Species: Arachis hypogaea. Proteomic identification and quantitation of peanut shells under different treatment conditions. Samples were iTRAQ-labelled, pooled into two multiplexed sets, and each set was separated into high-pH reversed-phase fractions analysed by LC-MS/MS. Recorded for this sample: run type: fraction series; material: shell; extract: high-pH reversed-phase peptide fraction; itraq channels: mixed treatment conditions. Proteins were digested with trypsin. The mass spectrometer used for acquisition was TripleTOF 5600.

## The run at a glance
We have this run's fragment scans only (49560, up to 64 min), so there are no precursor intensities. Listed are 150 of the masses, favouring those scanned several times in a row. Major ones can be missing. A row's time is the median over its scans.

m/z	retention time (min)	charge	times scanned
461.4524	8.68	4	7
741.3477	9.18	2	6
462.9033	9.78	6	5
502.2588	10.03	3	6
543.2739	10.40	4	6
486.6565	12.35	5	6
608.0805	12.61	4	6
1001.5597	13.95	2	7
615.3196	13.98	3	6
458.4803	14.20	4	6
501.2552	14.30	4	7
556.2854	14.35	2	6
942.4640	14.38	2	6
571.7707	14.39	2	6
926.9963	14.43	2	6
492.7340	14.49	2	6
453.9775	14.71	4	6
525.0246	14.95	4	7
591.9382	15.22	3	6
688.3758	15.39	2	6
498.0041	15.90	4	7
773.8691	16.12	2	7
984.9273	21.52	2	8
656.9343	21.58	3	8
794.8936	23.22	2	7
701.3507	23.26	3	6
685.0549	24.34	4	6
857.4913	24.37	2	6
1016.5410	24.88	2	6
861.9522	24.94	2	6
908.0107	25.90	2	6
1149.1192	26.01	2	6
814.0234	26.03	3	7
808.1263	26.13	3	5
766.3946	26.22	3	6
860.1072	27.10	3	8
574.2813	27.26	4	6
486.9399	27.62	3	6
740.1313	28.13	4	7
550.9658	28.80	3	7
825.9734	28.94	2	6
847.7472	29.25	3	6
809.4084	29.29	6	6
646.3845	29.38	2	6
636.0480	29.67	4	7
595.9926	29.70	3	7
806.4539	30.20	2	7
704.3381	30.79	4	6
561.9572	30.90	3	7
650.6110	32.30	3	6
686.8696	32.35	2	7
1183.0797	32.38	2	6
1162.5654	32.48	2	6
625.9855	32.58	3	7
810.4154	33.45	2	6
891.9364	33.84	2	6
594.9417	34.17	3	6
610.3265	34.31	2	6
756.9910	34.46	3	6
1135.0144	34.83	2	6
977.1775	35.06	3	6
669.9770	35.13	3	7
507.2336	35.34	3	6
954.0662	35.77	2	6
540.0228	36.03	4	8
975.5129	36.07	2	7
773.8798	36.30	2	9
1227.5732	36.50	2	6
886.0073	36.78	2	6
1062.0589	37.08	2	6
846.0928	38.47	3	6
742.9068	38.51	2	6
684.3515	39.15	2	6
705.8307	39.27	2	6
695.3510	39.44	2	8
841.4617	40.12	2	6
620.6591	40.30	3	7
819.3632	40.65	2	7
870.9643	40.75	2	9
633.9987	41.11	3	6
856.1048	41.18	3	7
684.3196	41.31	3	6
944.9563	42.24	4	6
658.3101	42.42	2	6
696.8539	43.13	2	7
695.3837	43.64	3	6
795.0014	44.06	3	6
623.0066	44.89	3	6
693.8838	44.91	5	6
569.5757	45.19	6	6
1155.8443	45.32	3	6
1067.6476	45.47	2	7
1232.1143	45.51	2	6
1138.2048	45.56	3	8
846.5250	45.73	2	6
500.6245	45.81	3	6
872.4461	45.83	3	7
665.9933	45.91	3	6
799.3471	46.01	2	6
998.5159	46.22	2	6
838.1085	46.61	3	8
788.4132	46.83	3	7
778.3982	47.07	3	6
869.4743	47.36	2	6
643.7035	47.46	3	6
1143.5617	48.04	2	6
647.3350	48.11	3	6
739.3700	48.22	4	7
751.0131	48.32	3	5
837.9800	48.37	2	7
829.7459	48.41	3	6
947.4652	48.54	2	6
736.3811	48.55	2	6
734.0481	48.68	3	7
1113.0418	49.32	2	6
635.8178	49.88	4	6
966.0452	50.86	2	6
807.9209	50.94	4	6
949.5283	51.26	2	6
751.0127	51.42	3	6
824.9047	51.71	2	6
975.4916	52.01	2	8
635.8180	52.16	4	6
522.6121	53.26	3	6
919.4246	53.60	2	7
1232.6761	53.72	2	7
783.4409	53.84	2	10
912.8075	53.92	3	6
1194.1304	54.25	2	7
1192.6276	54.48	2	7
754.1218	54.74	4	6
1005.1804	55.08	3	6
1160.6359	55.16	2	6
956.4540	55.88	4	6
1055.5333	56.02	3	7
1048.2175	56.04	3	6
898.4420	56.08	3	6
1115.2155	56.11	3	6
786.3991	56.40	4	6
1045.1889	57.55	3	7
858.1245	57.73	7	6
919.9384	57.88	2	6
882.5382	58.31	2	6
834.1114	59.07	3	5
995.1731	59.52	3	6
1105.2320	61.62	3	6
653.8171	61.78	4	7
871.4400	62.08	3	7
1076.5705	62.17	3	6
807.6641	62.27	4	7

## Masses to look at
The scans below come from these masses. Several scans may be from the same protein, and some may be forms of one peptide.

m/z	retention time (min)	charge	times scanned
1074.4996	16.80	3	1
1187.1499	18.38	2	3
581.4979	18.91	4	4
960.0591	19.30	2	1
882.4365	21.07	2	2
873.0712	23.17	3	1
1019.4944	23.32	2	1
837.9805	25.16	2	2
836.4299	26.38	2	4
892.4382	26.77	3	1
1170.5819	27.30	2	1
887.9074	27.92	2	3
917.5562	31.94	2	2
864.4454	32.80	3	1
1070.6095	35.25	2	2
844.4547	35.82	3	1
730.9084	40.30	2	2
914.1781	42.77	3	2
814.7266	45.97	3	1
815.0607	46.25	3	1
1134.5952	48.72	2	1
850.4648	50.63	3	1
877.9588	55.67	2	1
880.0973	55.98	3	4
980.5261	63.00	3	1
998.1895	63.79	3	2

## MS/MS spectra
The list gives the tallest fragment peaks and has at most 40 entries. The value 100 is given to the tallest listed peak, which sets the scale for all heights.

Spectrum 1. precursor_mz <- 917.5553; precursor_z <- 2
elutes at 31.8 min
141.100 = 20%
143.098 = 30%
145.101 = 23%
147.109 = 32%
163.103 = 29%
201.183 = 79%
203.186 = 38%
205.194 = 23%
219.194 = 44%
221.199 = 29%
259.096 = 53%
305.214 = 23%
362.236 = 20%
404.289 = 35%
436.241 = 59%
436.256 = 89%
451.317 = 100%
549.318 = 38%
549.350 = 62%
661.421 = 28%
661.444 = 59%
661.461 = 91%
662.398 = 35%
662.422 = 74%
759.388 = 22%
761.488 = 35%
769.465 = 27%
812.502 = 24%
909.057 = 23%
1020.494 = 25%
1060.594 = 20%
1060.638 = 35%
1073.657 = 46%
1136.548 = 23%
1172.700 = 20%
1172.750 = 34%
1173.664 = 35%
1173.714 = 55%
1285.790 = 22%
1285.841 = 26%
Matched peaks: y1 = 451.32 | y3 = 661.46 | y7 = 1073.66 | y8 = 1172.75 | y9 = 1285.79 | b1 = 436.26 | b2 = 549.35 | b3 = 662.42 | b4 = 761.49 | b7 = 1060.59 | b8 = 1173.71 | precursor-NH3^2 = 909.06 | cleaved tag = 305.21
Suggested sequence: (+304.21)-MIIVGNQLPLK(+304.21)
Probability: 0.99

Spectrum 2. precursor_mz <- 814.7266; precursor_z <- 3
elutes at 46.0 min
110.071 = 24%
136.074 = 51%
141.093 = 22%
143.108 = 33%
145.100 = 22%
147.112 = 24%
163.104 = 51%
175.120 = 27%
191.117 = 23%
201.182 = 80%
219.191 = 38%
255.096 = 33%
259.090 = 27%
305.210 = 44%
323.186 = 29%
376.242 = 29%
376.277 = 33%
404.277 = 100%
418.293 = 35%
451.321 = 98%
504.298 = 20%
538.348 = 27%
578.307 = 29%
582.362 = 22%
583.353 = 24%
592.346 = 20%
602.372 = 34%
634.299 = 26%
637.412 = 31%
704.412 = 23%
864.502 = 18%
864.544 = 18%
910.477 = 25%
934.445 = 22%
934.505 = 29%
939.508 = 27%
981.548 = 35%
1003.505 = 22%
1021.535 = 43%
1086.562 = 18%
Matched peaks: y1 = 451.32 | y2 = 582.36 | y5 = 939.51 | y6 = 1086.56 | b1 = 376.24 | b2 = 504.30 | b4 = 704.41 | b6 = 934.51 | b7 = 1021.54 | b7-H2O = 1003.51 | Imm-Y = 136.07 | cleaved tag = 305.21
Suggested sequence: (+304.21)-AQSIDDSYTAFLEDMK(+304.21)
Probability: 0.99

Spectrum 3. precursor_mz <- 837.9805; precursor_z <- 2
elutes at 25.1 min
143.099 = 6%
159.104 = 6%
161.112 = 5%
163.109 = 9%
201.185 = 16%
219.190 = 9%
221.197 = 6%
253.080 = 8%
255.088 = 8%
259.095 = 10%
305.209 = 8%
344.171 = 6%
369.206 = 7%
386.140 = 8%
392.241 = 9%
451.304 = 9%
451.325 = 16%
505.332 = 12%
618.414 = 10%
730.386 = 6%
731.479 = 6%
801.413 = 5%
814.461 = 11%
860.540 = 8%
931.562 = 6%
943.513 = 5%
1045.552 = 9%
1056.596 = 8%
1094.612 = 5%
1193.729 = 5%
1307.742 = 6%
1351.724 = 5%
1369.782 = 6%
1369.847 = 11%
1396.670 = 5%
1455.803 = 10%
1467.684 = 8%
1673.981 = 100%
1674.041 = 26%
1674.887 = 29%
Matched peaks: y1 = 451.33 | y4 = 814.46 | y5 = 943.51 | y6 = 1056.60 | b1 = 392.24 | b2 = 505.33 | b3 = 618.41 | b4 = 731.48 | b5 = 860.54 | b6 = 931.56 | b7 = 1094.61 | precursor = 1673.98 | cleaved tag = 305.21
Suggested sequence: (+304.21)-SLIIEAYEK(+304.21) picked at isotope +1
Probability: 0.99

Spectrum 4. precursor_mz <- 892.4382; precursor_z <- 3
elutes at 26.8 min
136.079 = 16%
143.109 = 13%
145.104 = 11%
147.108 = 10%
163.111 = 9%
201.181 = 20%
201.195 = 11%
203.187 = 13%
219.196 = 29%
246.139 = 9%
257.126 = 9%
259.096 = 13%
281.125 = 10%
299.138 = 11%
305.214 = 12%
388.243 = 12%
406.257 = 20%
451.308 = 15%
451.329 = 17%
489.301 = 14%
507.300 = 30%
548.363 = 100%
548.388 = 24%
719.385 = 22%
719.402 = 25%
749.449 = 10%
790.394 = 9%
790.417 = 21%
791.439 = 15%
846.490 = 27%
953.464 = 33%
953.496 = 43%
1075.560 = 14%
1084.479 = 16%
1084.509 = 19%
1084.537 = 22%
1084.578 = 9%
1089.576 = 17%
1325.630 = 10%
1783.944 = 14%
Matched peaks: y1 = 451.31 | y2 = 548.36 | y4 = 749.45 | y5 = 846.49 | y7 = 1075.56 | b1 = 406.26 | b2 = 507.30 | b4 = 719.39 | b5 = 790.42 | b6 = 953.50 | b7 = 1084.54 | b9 = 1325.63 | b2-H2O = 489.30 | QQ internal = 257.13 | Imm-Y = 136.08 | cleaved tag = 305.21
Suggested sequence: (+304.21)-TTPN(+0.98)AYMLQQFDNPSNPK(+304.21)
Probability: 0.98

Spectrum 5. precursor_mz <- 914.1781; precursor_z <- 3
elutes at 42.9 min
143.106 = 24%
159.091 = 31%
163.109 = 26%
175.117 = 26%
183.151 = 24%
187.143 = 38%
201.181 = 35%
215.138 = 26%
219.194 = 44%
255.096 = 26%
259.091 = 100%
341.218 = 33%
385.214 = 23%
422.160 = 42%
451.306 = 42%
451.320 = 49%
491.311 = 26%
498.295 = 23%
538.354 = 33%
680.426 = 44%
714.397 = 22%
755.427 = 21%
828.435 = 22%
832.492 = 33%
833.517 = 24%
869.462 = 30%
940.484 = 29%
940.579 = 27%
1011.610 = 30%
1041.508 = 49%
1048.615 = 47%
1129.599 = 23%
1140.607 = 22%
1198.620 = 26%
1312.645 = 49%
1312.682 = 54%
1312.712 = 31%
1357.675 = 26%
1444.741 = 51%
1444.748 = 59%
Matched peaks: y1 = 451.32 | y2 = 538.35 | y4 = 680.43 | y6 = 940.58 | y7 = 1011.61 | b2 = 491.31 | b5 = 832.49
Suggested sequence: (+304.21)-SVLVEPTSGNTGIGLAFIAASK(+304.21)
Probability: 0.90

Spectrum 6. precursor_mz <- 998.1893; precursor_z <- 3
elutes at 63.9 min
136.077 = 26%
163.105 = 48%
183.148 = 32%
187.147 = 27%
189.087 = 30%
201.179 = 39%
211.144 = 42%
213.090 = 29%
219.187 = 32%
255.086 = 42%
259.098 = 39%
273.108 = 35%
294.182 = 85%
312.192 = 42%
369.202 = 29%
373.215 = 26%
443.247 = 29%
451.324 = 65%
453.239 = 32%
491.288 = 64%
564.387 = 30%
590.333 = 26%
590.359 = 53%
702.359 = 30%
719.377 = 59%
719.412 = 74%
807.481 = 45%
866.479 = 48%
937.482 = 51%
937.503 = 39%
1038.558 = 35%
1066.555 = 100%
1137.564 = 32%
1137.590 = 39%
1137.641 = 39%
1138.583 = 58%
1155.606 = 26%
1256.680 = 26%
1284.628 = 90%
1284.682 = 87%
Matched peaks: y1 = 451.32 | y2 = 564.39 | y4 = 807.48 | y7 = 1155.61 | b1 = 491.29 | b2 = 590.36 | b3 = 719.41 | b4 = 866.48 | b5 = 937.50 | b6 = 1066.56 | b7 = 1137.59 | b8 = 1284.68 | y7-H2O = 1137.64 | y7-NH3 = 1138.58 | a6 = 1038.56 | PL-CO internal = 183.15 | PL internal = 211.14 | PLT-H2O internal = 294.18 | PLT internal = 312.19
Suggested sequence: (+304.21)-WVEFAEAFPLTLESNFENLK(+304.21)
Probability: 0.99

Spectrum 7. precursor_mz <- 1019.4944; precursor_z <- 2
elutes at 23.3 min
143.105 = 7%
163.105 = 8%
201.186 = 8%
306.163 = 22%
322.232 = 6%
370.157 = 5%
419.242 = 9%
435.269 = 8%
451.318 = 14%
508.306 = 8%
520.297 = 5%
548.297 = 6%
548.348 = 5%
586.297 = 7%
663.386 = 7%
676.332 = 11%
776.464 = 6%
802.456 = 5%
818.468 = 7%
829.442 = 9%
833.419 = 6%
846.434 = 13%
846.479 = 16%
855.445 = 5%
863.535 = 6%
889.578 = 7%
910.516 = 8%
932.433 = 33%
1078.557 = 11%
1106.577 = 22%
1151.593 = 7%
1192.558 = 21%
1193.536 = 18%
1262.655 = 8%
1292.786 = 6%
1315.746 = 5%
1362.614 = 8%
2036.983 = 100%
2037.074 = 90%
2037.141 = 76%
Matched peaks: y2 = 306.16 | y8 = 932.43 | y10 = 1192.56 | y12 = 1362.61 | b1 = 419.24 | b3 = 676.33 | b5 = 846.48 | b7 = 1106.58 | b5-NH3 = 829.44 | a5 = 818.47
Suggested sequence: (+304.21)-NQEGLPYPPGPYDMR
Probability: 0.85

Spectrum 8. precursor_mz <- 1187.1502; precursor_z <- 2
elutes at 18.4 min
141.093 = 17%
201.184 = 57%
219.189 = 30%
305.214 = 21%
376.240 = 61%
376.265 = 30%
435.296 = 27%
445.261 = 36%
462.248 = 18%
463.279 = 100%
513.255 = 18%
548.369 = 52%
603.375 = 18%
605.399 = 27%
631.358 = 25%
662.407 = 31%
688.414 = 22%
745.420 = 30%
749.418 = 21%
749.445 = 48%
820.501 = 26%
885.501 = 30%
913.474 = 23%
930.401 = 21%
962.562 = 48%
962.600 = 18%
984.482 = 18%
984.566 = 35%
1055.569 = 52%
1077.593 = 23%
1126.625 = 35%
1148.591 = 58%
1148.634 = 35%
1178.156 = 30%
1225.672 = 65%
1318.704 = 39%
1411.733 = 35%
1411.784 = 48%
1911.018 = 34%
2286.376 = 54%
Matched peaks: y2 = 548.37 | y3 = 605.40 | y4 = 662.41 | y5 = 749.45 | y6 = 820.50 | y8 = 962.56 | y9 = 1077.59 | y10 = 1148.63 | y12 = 1318.70 | y20 = 1911.02 | b1 = 376.24 | b2 = 463.28 | b4 = 631.36 | b5 = 688.41 | b6 = 745.42 | b8 = 913.47 | b9 = 984.57 | b10 = 1055.57 | b11 = 1126.63 | b12 = 1225.67 | b14 = 1411.73 | b2-H2O = 445.26 | a2 = 435.30 | a4 = 603.38 | a8 = 885.50 | precursor-H2O^2 = 1178.16 | cleaved tag = 305.21
Suggested sequence: (+304.21)-ASPAGGPAAAAVADAAASGGPK(+304.21)
Probability: 0.99

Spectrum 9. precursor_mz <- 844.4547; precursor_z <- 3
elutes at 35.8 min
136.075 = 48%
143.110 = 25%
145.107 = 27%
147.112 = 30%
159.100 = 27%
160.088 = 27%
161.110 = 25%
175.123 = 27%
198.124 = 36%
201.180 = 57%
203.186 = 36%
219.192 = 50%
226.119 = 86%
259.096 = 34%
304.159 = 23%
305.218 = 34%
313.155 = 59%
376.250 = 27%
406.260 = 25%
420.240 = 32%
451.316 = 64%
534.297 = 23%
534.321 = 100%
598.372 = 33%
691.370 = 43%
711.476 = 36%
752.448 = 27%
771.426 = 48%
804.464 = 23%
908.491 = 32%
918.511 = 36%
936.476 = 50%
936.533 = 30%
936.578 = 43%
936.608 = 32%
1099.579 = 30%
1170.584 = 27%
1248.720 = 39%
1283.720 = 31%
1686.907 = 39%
Matched peaks: y1 = 451.32 | y2 = 598.37 | y3 = 711.48 | y5 = 936.58 | y8 = 1248.72 | b1 = 406.26 | b2 = 534.32 | b6 = 936.53 | b7 = 1099.58 | b8 = 1170.58 | b9 = 1283.72 | b5-H2O = 771.43 | b6-H2O = 918.51 | PQS internal = 313.16 | Imm-Y = 136.08
Suggested sequence: (+304.21)-TQPGTFYALPQSPQLFK(+304.21)
Probability: 0.99

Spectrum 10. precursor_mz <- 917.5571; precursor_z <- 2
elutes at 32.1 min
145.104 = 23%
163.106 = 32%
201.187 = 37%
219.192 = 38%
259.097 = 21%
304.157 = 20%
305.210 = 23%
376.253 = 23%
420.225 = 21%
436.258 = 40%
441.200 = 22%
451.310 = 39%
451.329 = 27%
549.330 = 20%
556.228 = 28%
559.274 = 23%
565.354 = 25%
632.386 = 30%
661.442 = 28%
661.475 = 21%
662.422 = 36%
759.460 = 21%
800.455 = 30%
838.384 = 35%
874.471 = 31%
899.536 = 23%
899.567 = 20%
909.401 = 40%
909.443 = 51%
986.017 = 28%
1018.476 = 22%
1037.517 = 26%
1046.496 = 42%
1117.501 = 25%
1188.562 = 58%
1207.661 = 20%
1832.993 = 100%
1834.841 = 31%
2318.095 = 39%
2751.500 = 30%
The same precursor as scan 1 and at about the same time. Shared peaks include that scan's b1, b3 and y1.
Matched peaks: y1 = 451.31 | y3 = 661.44 | b1 = 436.26 | b2 = 549.33 | b3 = 662.42 | cleaved tag = 305.21
Suggested sequence: (+304.21)-MIIVGNQLPLK(+304.21)
Probability: 0.90
Further peaks fit a co-eluting peptide: (+304.21)-ASMEDAHAAYPDLDDSTSFFGVYDGHGGK(+304.21) (4+, m/z 917.91): y3 = 565.35 | b5 = 838.38 | y7 = 1037.52 | b8 = 1117.50 | b9 = 1188.56

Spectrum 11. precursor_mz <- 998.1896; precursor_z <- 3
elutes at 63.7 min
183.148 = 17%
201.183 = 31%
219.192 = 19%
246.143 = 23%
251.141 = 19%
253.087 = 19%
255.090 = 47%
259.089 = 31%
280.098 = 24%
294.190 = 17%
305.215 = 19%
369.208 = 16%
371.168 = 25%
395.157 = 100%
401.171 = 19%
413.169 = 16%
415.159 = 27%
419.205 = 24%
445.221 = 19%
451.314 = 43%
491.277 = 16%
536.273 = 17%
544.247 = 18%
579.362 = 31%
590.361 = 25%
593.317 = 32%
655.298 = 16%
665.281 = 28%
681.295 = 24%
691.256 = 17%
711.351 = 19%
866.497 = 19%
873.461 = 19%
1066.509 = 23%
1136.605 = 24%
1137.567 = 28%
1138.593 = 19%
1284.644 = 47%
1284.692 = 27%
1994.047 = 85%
The same precursor as scan 6 and at about the same time. Shared peaks include that scan's b1, b2, b4, b7 and y1.
Matched peaks: y1 = 451.31 | y8 = 1284.69 | b1 = 491.28 | b2 = 590.36 | b4 = 866.50 | b6 = 1066.51 | b7 = 1137.57 | b8 = 1284.64 | y7-NH3 = 1138.59 | cleaved tag = 305.22
Suggested sequence: (+304.21)-WVEFAEAFPLTLESNFENLK(+304.21)
Probability: 0.90

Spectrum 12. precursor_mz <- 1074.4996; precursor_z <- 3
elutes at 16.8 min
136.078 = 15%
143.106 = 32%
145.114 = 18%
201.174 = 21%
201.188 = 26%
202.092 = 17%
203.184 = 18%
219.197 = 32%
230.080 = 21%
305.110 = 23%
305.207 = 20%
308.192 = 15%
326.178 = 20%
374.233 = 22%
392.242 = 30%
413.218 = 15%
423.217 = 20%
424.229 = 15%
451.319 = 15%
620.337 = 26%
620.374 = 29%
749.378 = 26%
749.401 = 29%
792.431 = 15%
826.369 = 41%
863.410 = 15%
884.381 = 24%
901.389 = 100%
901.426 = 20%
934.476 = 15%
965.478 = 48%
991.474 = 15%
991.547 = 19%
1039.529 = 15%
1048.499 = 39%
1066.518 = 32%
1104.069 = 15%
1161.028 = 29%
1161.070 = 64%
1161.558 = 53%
Matched peaks: y3 = 305.11 | y9 = 901.39 | b1 = 392.24 | b4 = 749.40 | b6 = 965.48 | b7 = 1066.52 | b16^2 = 1161.07 | y9-NH3 = 884.38 | b7-H2O = 1048.50 | ND internal = 230.08 | PPI internal = 308.19 | PID internal = 326.18 | Imm-Y = 136.08 | b16^2 iso1 = 1161.56
Suggested sequence: (+304.21)-SIDESETYTGAAK(+304.21)DEDPPIDSSNDG
Probability: 0.90

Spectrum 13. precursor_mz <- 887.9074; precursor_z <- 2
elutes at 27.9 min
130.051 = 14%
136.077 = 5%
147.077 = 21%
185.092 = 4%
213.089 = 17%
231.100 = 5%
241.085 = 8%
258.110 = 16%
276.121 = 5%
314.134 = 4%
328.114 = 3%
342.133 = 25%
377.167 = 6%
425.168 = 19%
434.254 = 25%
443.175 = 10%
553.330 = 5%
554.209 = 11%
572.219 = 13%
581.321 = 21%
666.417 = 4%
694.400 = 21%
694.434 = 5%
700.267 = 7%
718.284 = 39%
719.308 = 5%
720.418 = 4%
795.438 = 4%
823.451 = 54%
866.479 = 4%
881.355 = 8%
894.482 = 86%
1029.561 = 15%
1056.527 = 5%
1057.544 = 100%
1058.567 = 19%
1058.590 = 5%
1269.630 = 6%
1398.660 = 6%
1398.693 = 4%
Matched peaks: y1 = 147.08 | y2 = 276.12 | y3 = 377.17 | y6 = 718.28 | y7 = 881.36 | b1 = 434.25 | b2 = 581.32 | b3 = 694.40 | b4 = 823.45 | b5 = 894.48 | b6 = 1057.54 | b8 = 1269.63 | b9 = 1398.66 | y1-NH3 = 130.05 | y2-H2O = 258.11 | y6-H2O = 700.27 | a2 = 553.33 | a3 = 666.42 | a5 = 866.48 | a6 = 1029.56 | PD-CO internal = 185.09 | PD internal = 213.09 | ET internal = 231.10 | PDE internal = 342.13 | PDET internal = 443.18 | PDETE internal = 572.22 | Imm-Y = 136.08
Suggested sequence: (+304.21)-EFLEAYPDETEQ
Probability: 0.99

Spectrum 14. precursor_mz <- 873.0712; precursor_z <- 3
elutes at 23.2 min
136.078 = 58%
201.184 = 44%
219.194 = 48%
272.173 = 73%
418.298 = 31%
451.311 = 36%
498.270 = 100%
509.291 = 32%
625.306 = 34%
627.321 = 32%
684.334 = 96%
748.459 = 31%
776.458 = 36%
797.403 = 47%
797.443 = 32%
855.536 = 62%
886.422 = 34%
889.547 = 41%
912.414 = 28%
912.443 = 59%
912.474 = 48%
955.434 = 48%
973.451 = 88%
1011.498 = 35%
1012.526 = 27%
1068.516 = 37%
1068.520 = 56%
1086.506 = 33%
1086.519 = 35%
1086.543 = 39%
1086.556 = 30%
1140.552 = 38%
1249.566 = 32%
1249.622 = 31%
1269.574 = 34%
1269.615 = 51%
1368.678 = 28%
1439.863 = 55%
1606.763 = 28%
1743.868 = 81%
Matched peaks: y2 = 272.17 | y4 = 498.27 | y5 = 627.32 | y6 = 684.33 | y7 = 797.40 | y8 = 912.44 | y9 = 1011.50 | y10 = 1140.55 | y11 = 1269.62 | y12 = 1368.68 | b5 = 886.42 | b6 = 973.45 | b7 = 1086.54 | b8 = 1249.62 | b8^2 = 625.31 | b11 = 1606.76 | b6-H2O = 955.43 | b7-H2O = 1068.52 | Imm-Y = 136.08
Suggested sequence: (+304.21)-HEEADSLYVEEVDIGEPEPR
Probability: 0.99

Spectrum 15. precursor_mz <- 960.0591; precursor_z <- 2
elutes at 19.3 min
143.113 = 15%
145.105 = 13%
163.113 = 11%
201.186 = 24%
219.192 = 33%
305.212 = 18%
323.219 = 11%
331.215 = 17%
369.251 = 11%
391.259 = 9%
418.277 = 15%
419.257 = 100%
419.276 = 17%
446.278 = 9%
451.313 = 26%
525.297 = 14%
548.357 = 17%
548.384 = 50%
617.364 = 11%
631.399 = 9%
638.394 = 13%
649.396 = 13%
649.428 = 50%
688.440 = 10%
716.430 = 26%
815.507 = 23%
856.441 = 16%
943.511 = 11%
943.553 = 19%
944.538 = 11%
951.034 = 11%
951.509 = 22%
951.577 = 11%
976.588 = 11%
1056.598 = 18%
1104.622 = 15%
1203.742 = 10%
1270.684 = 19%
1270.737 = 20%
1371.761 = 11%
Matched peaks: y1 = 451.31 | y2 = 548.38 | y3 = 649.43 | y6 = 976.59 | y7 = 1104.62 | y8 = 1203.74 | b1 = 419.26 | b3 = 617.36 | b4 = 716.43 | b5 = 815.51 | b6 = 943.55 | b7 = 1056.60 | b9 = 1270.74 | b10 = 1371.76 | y3-H2O = 631.40 | a1 = 391.26 | a4 = 688.44 | precursor-H2O^2 = 951.03 | precursor-NH3^2 = 951.58 | PTVVQI internal = 638.39 | cleaved tag = 305.21
Suggested sequence: (+304.21)-NPTVVQIVDTPK(+304.21)
Probability: 0.99

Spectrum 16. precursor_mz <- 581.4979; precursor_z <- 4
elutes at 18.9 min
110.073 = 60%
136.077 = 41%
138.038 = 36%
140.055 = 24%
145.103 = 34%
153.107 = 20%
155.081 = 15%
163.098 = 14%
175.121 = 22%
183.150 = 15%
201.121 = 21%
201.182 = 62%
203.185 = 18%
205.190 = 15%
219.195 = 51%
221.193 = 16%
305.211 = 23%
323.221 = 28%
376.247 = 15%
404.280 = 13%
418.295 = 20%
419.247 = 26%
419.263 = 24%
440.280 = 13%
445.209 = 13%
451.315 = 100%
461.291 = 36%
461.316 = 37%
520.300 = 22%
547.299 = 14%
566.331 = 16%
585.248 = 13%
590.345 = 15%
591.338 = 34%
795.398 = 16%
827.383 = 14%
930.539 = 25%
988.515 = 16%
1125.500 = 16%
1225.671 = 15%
Matched peaks: none
Suggested sequence: none found

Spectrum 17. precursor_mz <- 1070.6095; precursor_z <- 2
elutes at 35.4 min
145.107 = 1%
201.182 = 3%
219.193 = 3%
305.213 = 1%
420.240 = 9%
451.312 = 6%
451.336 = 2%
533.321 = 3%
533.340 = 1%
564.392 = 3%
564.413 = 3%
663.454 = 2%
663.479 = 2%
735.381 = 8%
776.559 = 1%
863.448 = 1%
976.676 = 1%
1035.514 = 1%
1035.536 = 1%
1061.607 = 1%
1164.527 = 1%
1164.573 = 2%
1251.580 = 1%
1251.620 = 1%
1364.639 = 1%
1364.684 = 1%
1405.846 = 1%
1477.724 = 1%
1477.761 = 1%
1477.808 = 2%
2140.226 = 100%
Matched peaks: y1 = 451.31 | y2 = 564.39 | y3 = 663.48 | y4 = 776.56 | y6 = 976.68 | y10 = 1405.85 | b1 = 420.24 | b2 = 533.32 | b4 = 735.38 | b5 = 863.45 | b7 = 1035.54 | b8 = 1164.57 | b9 = 1251.62 | b10 = 1364.68 | b11 = 1477.76 | precursor-H2O^2 = 1061.61 | precursor = 2140.23 | cleaved tag = 305.21
Suggested sequence: (+304.21)-DISDQTAESLLVLK(+304.21)
Probability: 0.99

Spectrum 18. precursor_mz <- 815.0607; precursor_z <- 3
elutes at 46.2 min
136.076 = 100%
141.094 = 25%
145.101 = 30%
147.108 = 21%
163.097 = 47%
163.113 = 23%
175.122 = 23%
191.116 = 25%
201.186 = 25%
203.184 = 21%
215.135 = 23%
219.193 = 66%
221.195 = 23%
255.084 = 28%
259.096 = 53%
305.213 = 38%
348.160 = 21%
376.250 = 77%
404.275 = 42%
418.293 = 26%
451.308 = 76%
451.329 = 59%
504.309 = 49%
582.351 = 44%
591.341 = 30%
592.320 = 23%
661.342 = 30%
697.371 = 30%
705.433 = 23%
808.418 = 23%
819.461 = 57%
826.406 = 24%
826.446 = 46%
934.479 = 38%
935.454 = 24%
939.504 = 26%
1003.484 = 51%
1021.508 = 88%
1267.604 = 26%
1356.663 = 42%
Matched peaks: y1 = 451.31 | y2 = 582.35 | y3 = 697.37 | y4 = 826.45 | y5 = 939.50 | b1 = 376.25 | b2 = 504.31 | b3 = 591.34 | b5 = 819.46 | b6 = 934.48 | b7 = 1021.51 | b10 = 1356.66 | y4-H2O = 808.42 | b7-H2O = 1003.48 | b9-H2O = 1267.60 | Imm-Y = 136.08 | cleaved tag = 305.21
Suggested sequence: (+304.21)-AQSIDDSYTAFLEDMK(+304.21) picked at isotope +1
Probability: 0.90

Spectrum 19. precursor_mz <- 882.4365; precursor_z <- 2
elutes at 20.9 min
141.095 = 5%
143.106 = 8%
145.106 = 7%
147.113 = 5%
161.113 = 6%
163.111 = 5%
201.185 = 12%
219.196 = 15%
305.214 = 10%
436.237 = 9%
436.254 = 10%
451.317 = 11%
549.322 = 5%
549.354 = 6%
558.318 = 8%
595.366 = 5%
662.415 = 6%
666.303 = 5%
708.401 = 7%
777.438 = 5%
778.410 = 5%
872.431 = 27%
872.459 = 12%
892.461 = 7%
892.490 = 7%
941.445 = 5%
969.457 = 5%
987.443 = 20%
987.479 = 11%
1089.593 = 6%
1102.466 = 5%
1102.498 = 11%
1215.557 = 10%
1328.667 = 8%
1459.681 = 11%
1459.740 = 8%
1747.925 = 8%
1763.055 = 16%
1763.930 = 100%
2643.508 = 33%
Matched peaks: y4 = 558.32 | y7 = 872.43 | y8 = 987.48 | y9 = 1102.50 | y10 = 1215.56 | y11 = 1328.67 | b1 = 436.25 | b2 = 549.32 | b3 = 662.42 | b4 = 777.44 | b5 = 892.46 | y8-H2O = 969.46 | cleaved tag = 305.21
Suggested sequence: (+304.21)-MLLDN(+0.98)GQEHVFR
Probability: 0.99

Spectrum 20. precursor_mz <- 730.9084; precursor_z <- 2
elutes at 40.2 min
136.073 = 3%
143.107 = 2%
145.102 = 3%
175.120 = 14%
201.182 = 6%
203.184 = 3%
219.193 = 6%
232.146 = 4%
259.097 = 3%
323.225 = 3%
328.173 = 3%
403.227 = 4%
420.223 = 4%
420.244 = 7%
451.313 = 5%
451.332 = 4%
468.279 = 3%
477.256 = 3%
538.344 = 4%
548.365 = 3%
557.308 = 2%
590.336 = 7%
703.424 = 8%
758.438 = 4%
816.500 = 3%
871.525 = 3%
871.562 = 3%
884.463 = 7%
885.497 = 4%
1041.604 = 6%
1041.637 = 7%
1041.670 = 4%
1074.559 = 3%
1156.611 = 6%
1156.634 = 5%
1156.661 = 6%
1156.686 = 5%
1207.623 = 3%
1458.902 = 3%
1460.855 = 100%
Matched peaks: none
Suggested sequence: none found

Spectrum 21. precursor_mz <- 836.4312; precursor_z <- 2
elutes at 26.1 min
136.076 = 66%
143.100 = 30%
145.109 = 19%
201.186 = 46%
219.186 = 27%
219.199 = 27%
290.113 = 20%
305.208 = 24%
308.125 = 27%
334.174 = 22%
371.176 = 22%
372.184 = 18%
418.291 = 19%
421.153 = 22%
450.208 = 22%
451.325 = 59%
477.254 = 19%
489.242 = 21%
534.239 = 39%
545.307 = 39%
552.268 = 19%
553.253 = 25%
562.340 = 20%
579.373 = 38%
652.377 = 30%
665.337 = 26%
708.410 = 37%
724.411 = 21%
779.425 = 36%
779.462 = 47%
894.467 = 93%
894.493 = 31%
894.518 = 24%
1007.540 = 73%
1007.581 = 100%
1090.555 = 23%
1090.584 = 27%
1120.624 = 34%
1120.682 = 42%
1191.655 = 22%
Matched peaks: y1 = 451.33 | y2 = 579.37 | y3 = 708.41 | y4 = 779.46 | y5 = 894.49 | y6 = 1007.58 | y7 = 1120.62 | b3 = 334.17 | b5 = 552.27 | b6 = 665.34 | y2-NH3 = 562.34 | b5-H2O = 534.24 | GYS-H2O internal = 290.11 | GYS internal = 308.13 | Imm-Y = 136.08
Suggested sequence: IGYSMILDAEQK(+304.21)
Probability: 0.99

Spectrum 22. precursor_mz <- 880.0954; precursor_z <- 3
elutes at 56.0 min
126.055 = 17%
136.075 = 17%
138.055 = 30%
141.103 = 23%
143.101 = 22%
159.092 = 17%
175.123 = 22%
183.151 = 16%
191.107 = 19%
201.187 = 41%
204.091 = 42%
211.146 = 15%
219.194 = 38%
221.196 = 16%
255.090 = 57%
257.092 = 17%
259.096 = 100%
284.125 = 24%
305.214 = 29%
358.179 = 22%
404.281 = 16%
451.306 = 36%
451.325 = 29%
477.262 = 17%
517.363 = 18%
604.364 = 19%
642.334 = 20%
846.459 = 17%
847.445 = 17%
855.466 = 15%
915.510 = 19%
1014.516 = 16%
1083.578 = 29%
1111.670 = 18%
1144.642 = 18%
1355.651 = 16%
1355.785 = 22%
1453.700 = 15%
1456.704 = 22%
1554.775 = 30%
Matched peaks: y1 = 451.33 | b3 = 642.33 | b7 = 1014.52 | Imm-Y = 136.08 | cleaved tag = 305.21
Suggested sequence: (+304.21)-SYSAN(+0.98)SVSFFSDFAAAMVK(+304.21)
Probability: 0.50
Alternative assignments: (+304.21)-INC(+57.02)SHVFHDRC(+57.02)MLRWFR (0.10)

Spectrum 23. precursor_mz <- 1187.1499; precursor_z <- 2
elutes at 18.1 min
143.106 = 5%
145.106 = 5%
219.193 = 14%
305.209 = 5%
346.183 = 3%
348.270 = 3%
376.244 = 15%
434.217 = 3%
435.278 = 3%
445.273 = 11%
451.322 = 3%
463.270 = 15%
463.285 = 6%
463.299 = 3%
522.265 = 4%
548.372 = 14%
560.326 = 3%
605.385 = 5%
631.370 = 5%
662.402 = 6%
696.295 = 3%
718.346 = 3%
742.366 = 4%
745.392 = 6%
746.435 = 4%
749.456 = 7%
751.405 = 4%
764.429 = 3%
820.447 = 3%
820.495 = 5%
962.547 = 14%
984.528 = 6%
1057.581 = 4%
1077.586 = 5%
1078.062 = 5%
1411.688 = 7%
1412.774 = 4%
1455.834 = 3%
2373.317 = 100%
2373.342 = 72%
Same precursor as scan 8 and at about the same time. Recurring here: scan 8's b4, y2, y3, y4, y5, y6, y8 and y9.
Matched peaks: y1 = 451.32 | y2 = 548.37 | y3 = 605.39 | y4 = 662.40 | y5 = 749.46 | y6 = 820.50 | y8 = 962.55 | y9 = 1077.59 | b1 = 376.24 | b2 = 463.29 | b3 = 560.33 | b4 = 631.37 | b6 = 745.39 | b9 = 984.53 | b14 = 1411.69 | b2-H2O = 445.27 | a2 = 435.28 | cleaved tag = 305.21
Suggested sequence: (+304.21)-ASPAGGPAAAAVADAAASGGPK(+304.21)
Probability: 0.99

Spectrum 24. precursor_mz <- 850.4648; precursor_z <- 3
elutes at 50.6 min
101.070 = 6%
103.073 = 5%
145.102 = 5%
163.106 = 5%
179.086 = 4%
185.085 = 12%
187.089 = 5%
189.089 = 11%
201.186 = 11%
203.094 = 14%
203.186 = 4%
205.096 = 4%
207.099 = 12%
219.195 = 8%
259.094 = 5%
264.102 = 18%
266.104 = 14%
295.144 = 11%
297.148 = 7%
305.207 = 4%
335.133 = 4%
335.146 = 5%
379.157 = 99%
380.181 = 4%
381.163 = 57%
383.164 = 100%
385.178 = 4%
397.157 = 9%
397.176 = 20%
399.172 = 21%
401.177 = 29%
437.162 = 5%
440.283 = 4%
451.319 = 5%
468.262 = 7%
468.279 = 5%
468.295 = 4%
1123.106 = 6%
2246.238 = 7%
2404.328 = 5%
Matched peaks: y1 = 451.32 | b1 = 468.28 | a1 = 440.28 | Imm-Q = 101.07
Suggested sequence: (+304.21)-YLSTVLFQSIREEVEK(+304.21)
Probability: 0.60

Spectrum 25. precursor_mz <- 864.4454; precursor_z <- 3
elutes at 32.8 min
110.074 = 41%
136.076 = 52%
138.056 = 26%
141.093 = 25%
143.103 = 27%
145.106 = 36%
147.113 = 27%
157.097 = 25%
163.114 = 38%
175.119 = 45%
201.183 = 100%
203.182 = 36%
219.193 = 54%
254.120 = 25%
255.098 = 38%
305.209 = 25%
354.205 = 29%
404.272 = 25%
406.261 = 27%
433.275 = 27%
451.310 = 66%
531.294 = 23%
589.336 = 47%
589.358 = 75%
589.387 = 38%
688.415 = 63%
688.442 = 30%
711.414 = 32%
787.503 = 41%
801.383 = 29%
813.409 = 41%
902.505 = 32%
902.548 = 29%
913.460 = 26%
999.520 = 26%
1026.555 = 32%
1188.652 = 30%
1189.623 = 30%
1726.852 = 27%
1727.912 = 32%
Matched peaks: y1 = 451.31 | b2 = 433.28 | b4 = 589.36 | b5 = 688.44 | b6 = 787.50 | b7 = 902.51 | Imm-Y = 136.08 | cleaved tag = 305.21
Suggested sequence: (+304.21)-GAGVVVDFTEPSSVYDNVK(+304.21)
Probability: 0.90

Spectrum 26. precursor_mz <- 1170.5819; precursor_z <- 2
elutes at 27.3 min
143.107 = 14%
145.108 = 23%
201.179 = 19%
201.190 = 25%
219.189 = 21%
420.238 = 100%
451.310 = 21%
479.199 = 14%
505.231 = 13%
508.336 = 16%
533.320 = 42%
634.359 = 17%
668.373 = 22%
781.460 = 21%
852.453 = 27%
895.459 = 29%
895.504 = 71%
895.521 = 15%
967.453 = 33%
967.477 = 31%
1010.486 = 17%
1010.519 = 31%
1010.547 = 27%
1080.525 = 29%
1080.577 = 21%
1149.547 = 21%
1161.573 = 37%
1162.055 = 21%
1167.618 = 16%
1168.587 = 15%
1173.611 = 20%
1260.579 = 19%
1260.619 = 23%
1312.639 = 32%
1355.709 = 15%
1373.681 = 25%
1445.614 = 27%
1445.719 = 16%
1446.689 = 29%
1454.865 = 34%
Matched peaks: y1 = 451.31 | y2 = 508.34 | y3 = 668.37 | y4 = 781.46 | y5 = 895.50 | y6 = 1010.52 | y7 = 1173.61 | y8 = 1260.62 | y9 = 1373.68 | b1 = 420.24 | b2 = 533.32 | b3 = 634.36 | b5 = 852.45 | b6 = 967.48 | b7 = 1080.58 | b8 = 1167.62 | b10 = 1445.72 | y9-H2O = 1355.71 | y13-H2O^2 = 895.46 | b8-H2O = 1149.55 | b9-H2O = 1312.64 | precursor-H2O^2 = 1161.57 | precursor-NH3^2 = 1162.06
Suggested sequence: (+304.21)-DLTSMDLSYN(+0.98)NLC(+57.02)GK(+304.21)
Probability: 0.95

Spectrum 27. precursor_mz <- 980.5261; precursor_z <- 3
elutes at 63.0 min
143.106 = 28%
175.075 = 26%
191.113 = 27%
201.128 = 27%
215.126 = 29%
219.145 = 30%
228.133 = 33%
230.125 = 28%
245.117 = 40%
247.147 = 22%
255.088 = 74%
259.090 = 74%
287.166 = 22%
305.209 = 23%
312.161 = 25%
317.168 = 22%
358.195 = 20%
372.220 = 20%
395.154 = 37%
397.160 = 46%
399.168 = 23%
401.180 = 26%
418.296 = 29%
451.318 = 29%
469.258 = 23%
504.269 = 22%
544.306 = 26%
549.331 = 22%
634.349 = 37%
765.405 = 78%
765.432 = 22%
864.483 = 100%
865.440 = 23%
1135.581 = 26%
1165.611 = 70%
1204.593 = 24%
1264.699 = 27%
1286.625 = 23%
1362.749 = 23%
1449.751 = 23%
Matched peaks: y6 = 634.35 | y11 = 1135.58 | y14 = 1362.75 | y15 = 1449.75 | b1 = 418.30 | b2 = 549.33 | b4 = 765.41 | b5 = 864.48 | b8 = 1165.61 | b9 = 1264.70 | y2-NH3 = 245.12 | y4-NH3^2 = 230.13 | y7-H2O^2 = 358.20 | GGL internal = 228.13 | cleaved tag = 305.21
Suggested sequence: (+304.21)-LMTDVPFGVLLSGGLDSSLVASITSR
Probability: 0.90

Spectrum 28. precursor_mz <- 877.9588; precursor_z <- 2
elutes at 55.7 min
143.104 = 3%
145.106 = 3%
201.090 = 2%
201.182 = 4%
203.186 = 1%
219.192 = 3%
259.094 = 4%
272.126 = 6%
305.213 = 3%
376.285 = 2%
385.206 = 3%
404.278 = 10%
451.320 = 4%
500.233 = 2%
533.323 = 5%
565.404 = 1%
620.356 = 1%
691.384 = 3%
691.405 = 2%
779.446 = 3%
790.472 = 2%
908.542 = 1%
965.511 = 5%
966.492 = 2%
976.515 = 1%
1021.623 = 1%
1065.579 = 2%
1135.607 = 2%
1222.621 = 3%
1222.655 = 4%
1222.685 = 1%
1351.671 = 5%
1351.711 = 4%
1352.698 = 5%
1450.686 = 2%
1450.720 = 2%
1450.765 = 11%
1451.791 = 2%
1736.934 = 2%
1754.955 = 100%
Matched peaks: y7 = 779.45 | y9 = 965.51 | y11 = 1135.61 | y12 = 1222.66 | y13 = 1351.67 | b1 = 404.28 | b2 = 533.32 | b3 = 620.36 | b4 = 691.38 | b5 = 790.47 | b7 = 976.52 | a1 = 376.29 | precursor = 1754.96 | cleaved tag = 305.21
Suggested sequence: (+304.21)-VESAVGEFLSTVGR
Probability: 0.90

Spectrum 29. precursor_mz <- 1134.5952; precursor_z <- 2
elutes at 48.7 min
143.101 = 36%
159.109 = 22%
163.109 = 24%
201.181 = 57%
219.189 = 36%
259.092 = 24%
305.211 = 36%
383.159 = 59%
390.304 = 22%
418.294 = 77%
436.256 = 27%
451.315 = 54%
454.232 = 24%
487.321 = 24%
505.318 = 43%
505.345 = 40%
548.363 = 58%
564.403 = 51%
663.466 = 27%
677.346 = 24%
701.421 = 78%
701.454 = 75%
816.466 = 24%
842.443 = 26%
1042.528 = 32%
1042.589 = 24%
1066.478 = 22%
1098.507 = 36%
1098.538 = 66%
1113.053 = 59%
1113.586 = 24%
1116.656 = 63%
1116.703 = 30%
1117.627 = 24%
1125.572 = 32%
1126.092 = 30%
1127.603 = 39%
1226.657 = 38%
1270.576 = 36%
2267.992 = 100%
Matched peaks: y6 = 701.42 | y7 = 816.47 | y9 = 1042.53 | b1 = 418.29 | b2 = 505.32 | b8 = 1226.66 | b2-H2O = 487.32 | a1 = 390.30 | precursor-H2O^2 = 1125.57 | precursor-NH3^2 = 1126.09 | cleaved tag = 305.21
Suggested sequence: (+304.21)-LSPGLC(+57.02)FFPEN(+0.98)VVSQIR
Probability: 0.85

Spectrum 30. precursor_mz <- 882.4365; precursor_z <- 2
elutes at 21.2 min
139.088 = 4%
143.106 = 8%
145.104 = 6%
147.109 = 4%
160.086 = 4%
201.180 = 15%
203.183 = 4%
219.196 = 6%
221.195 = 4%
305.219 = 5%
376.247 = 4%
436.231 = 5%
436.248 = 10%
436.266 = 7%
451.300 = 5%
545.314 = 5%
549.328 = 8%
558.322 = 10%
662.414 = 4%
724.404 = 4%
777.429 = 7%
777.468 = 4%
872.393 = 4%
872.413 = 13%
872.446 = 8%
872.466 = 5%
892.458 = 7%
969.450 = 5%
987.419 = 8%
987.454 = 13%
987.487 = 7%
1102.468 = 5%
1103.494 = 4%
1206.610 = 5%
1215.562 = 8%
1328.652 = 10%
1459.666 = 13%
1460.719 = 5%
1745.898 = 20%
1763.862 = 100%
The same precursor as scan 19 and at about the same time. Shared peaks include scan 19's b2, b3, b4, b5, y4, y7, y10 and y11.
Matched peaks: y4 = 558.32 | y7 = 872.45 | y8 = 987.45 | y9 = 1102.47 | y10 = 1215.56 | y11 = 1328.65 | b1 = 436.25 | b2 = 549.33 | b3 = 662.41 | b4 = 777.43 | b5 = 892.46 | b8 = 1206.61 | y8-H2O = 969.45
Suggested sequence: (+304.21)-MLLDN(+0.98)GQEHVFR
Probability: 0.99

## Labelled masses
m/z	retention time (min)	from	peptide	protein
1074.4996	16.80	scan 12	(+304.21)-SIDESETYTGAAK(+304.21)DEDPPIDSSNDG	Uncharacterized protein (A0A445AIP1)
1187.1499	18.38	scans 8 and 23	(+304.21)-ASPAGGPAAAAVADAAASGGPK(+304.21)	H15 domain-containing protein (A0A444Z0V8)
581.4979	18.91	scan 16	unlabelled	-
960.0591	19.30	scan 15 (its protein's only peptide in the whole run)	(+304.21)-NPTVVQIVDTPK(+304.21)	Dirigent protein (A0A445BZN7) (rests on one peptide)
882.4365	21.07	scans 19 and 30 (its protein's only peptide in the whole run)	(+304.21)-MLLDN(+0.98)GQEHVFR	UTP-monosaccharide-1-phosphate uridylyltransferase (A0A445BST8) (rests on one peptide)
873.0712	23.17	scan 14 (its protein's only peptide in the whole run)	(+304.21)-HEEADSLYVEEVDIGEPEPR	tRNA-binding domain-containing protein (A0A445E205) (rests on one peptide)
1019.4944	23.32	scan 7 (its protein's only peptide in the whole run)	(+304.21)-NQEGLPYPPGPYDMR	Uncharacterized protein (A0A445DCW0) (rests on one peptide)
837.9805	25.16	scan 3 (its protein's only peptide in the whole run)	(+304.21)-SLIIEAYEK(+304.21) picked at isotope +1	CCR4-NOT transcription complex subunit (A0A445EHC9) (rests on one peptide)
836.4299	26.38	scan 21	IGYSMILDAEQK(+304.21)	Cysteine synthase (A0A445DQT8)
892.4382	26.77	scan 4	(+304.21)-TTPN(+0.98)AYMLQQFDNPSNPK(+304.21)	Cysteine synthase (A0A445DQT8)
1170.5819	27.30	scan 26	(+304.21)-DLTSMDLSYN(+0.98)NLC(+57.02)GK(+304.21)	Leucine-rich repeat-containing N-terminal plant-type domain-containing protein (A0A444ZT34)
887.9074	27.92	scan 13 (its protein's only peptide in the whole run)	(+304.21)-EFLEAYPDETEQ	Dual specificity protein phosphatase 4 (A0A445BGJ5) (rests on one peptide)
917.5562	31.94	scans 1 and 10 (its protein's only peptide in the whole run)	(+304.21)-MIIVGNQLPLK(+304.21)	alpha,alpha-trehalose-phosphate synthase (UDP-forming) (A0A6B9VFY2) (rests on one peptide)
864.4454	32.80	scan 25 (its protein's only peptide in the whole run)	(+304.21)-GAGVVVDFTEPSSVYDNVK(+304.21)	Dihydrodipicolinate reductase-like protein (A0A444XW32) (rests on one peptide)
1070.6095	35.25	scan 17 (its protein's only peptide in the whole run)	(+304.21)-DISDQTAESLLVLK(+304.21)	Eukaryotic translation initiation factor 3 subunit I (A0A444ZSN4) (rests on one peptide)
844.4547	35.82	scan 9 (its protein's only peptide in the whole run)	(+304.21)-TQPGTFYALPQSPQLFK(+304.21)	Aminoacyl-transfer RNA synthetases class-II family profile domain-containing protein (A0A444Z2V8) (rests on one peptide)
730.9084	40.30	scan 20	unlabelled	-
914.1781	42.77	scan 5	(+304.21)-SVLVEPTSGNTGIGLAFIAASK(+304.21)	Cysteine synthase (A0A445DQT8)
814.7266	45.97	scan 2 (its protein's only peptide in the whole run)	(+304.21)-AQSIDDSYTAFLEDMK(+304.21)	Wbp11/ELF5/Saf1 N-terminal domain-containing protein (A0A445EJF9) (rests on one peptide)
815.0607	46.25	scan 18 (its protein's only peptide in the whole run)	(+304.21)-AQSIDDSYTAFLEDMK(+304.21) picked at isotope +1	Wbp11/ELF5/Saf1 N-terminal domain-containing protein (A0A445EJF9) (rests on one peptide)
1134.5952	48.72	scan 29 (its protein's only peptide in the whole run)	(+304.21)-LSPGLC(+57.02)FFPEN(+0.98)VVSQIR	Pectin acetylesterase (A0A445ETU5) (rests on one peptide)
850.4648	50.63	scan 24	(+304.21)-YLSTVLFQSIREEVEK(+304.21) (uncertain)	Cysteine synthase (A0A445DQT8), if the peptide is right
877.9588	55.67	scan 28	(+304.21)-VESAVGEFLSTVGR	Uncharacterized protein (A0A445AIP1)
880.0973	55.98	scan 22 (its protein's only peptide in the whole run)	(+304.21)-SYSAN(+0.98)SVSFFSDFAAAMVK(+304.21) (uncertain)	Peroxidase (A0A445BYE3), if the peptide is right (rests on one peptide)
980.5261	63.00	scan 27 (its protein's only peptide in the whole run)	(+304.21)-LMTDVPFGVLLSGGLDSSLVASITSR	Asparagine synthetase [glutamine-hydrolyzing] (A0A444YB10) (rests on one peptide)
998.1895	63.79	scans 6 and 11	(+304.21)-WVEFAEAFPLTLESNFENLK(+304.21)	tRNA-binding domain-containing protein (A0A445B5W2)

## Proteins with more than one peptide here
- Scans 4, 5 and 21: 3 peptides of Cysteine synthase (Ahy_A03g011429, A0A445DQT8). These scans cover residues 135-146, 154-175 and 224-241 of its 408 residues. Scan 24 may belong here too.
- Scans 12 and 28: 2 peptides of Uncharacterized protein (Ahy_B02g060558, A0A445AIP1). These scans cover residues 92-105 and 170-194 of its 194 residues.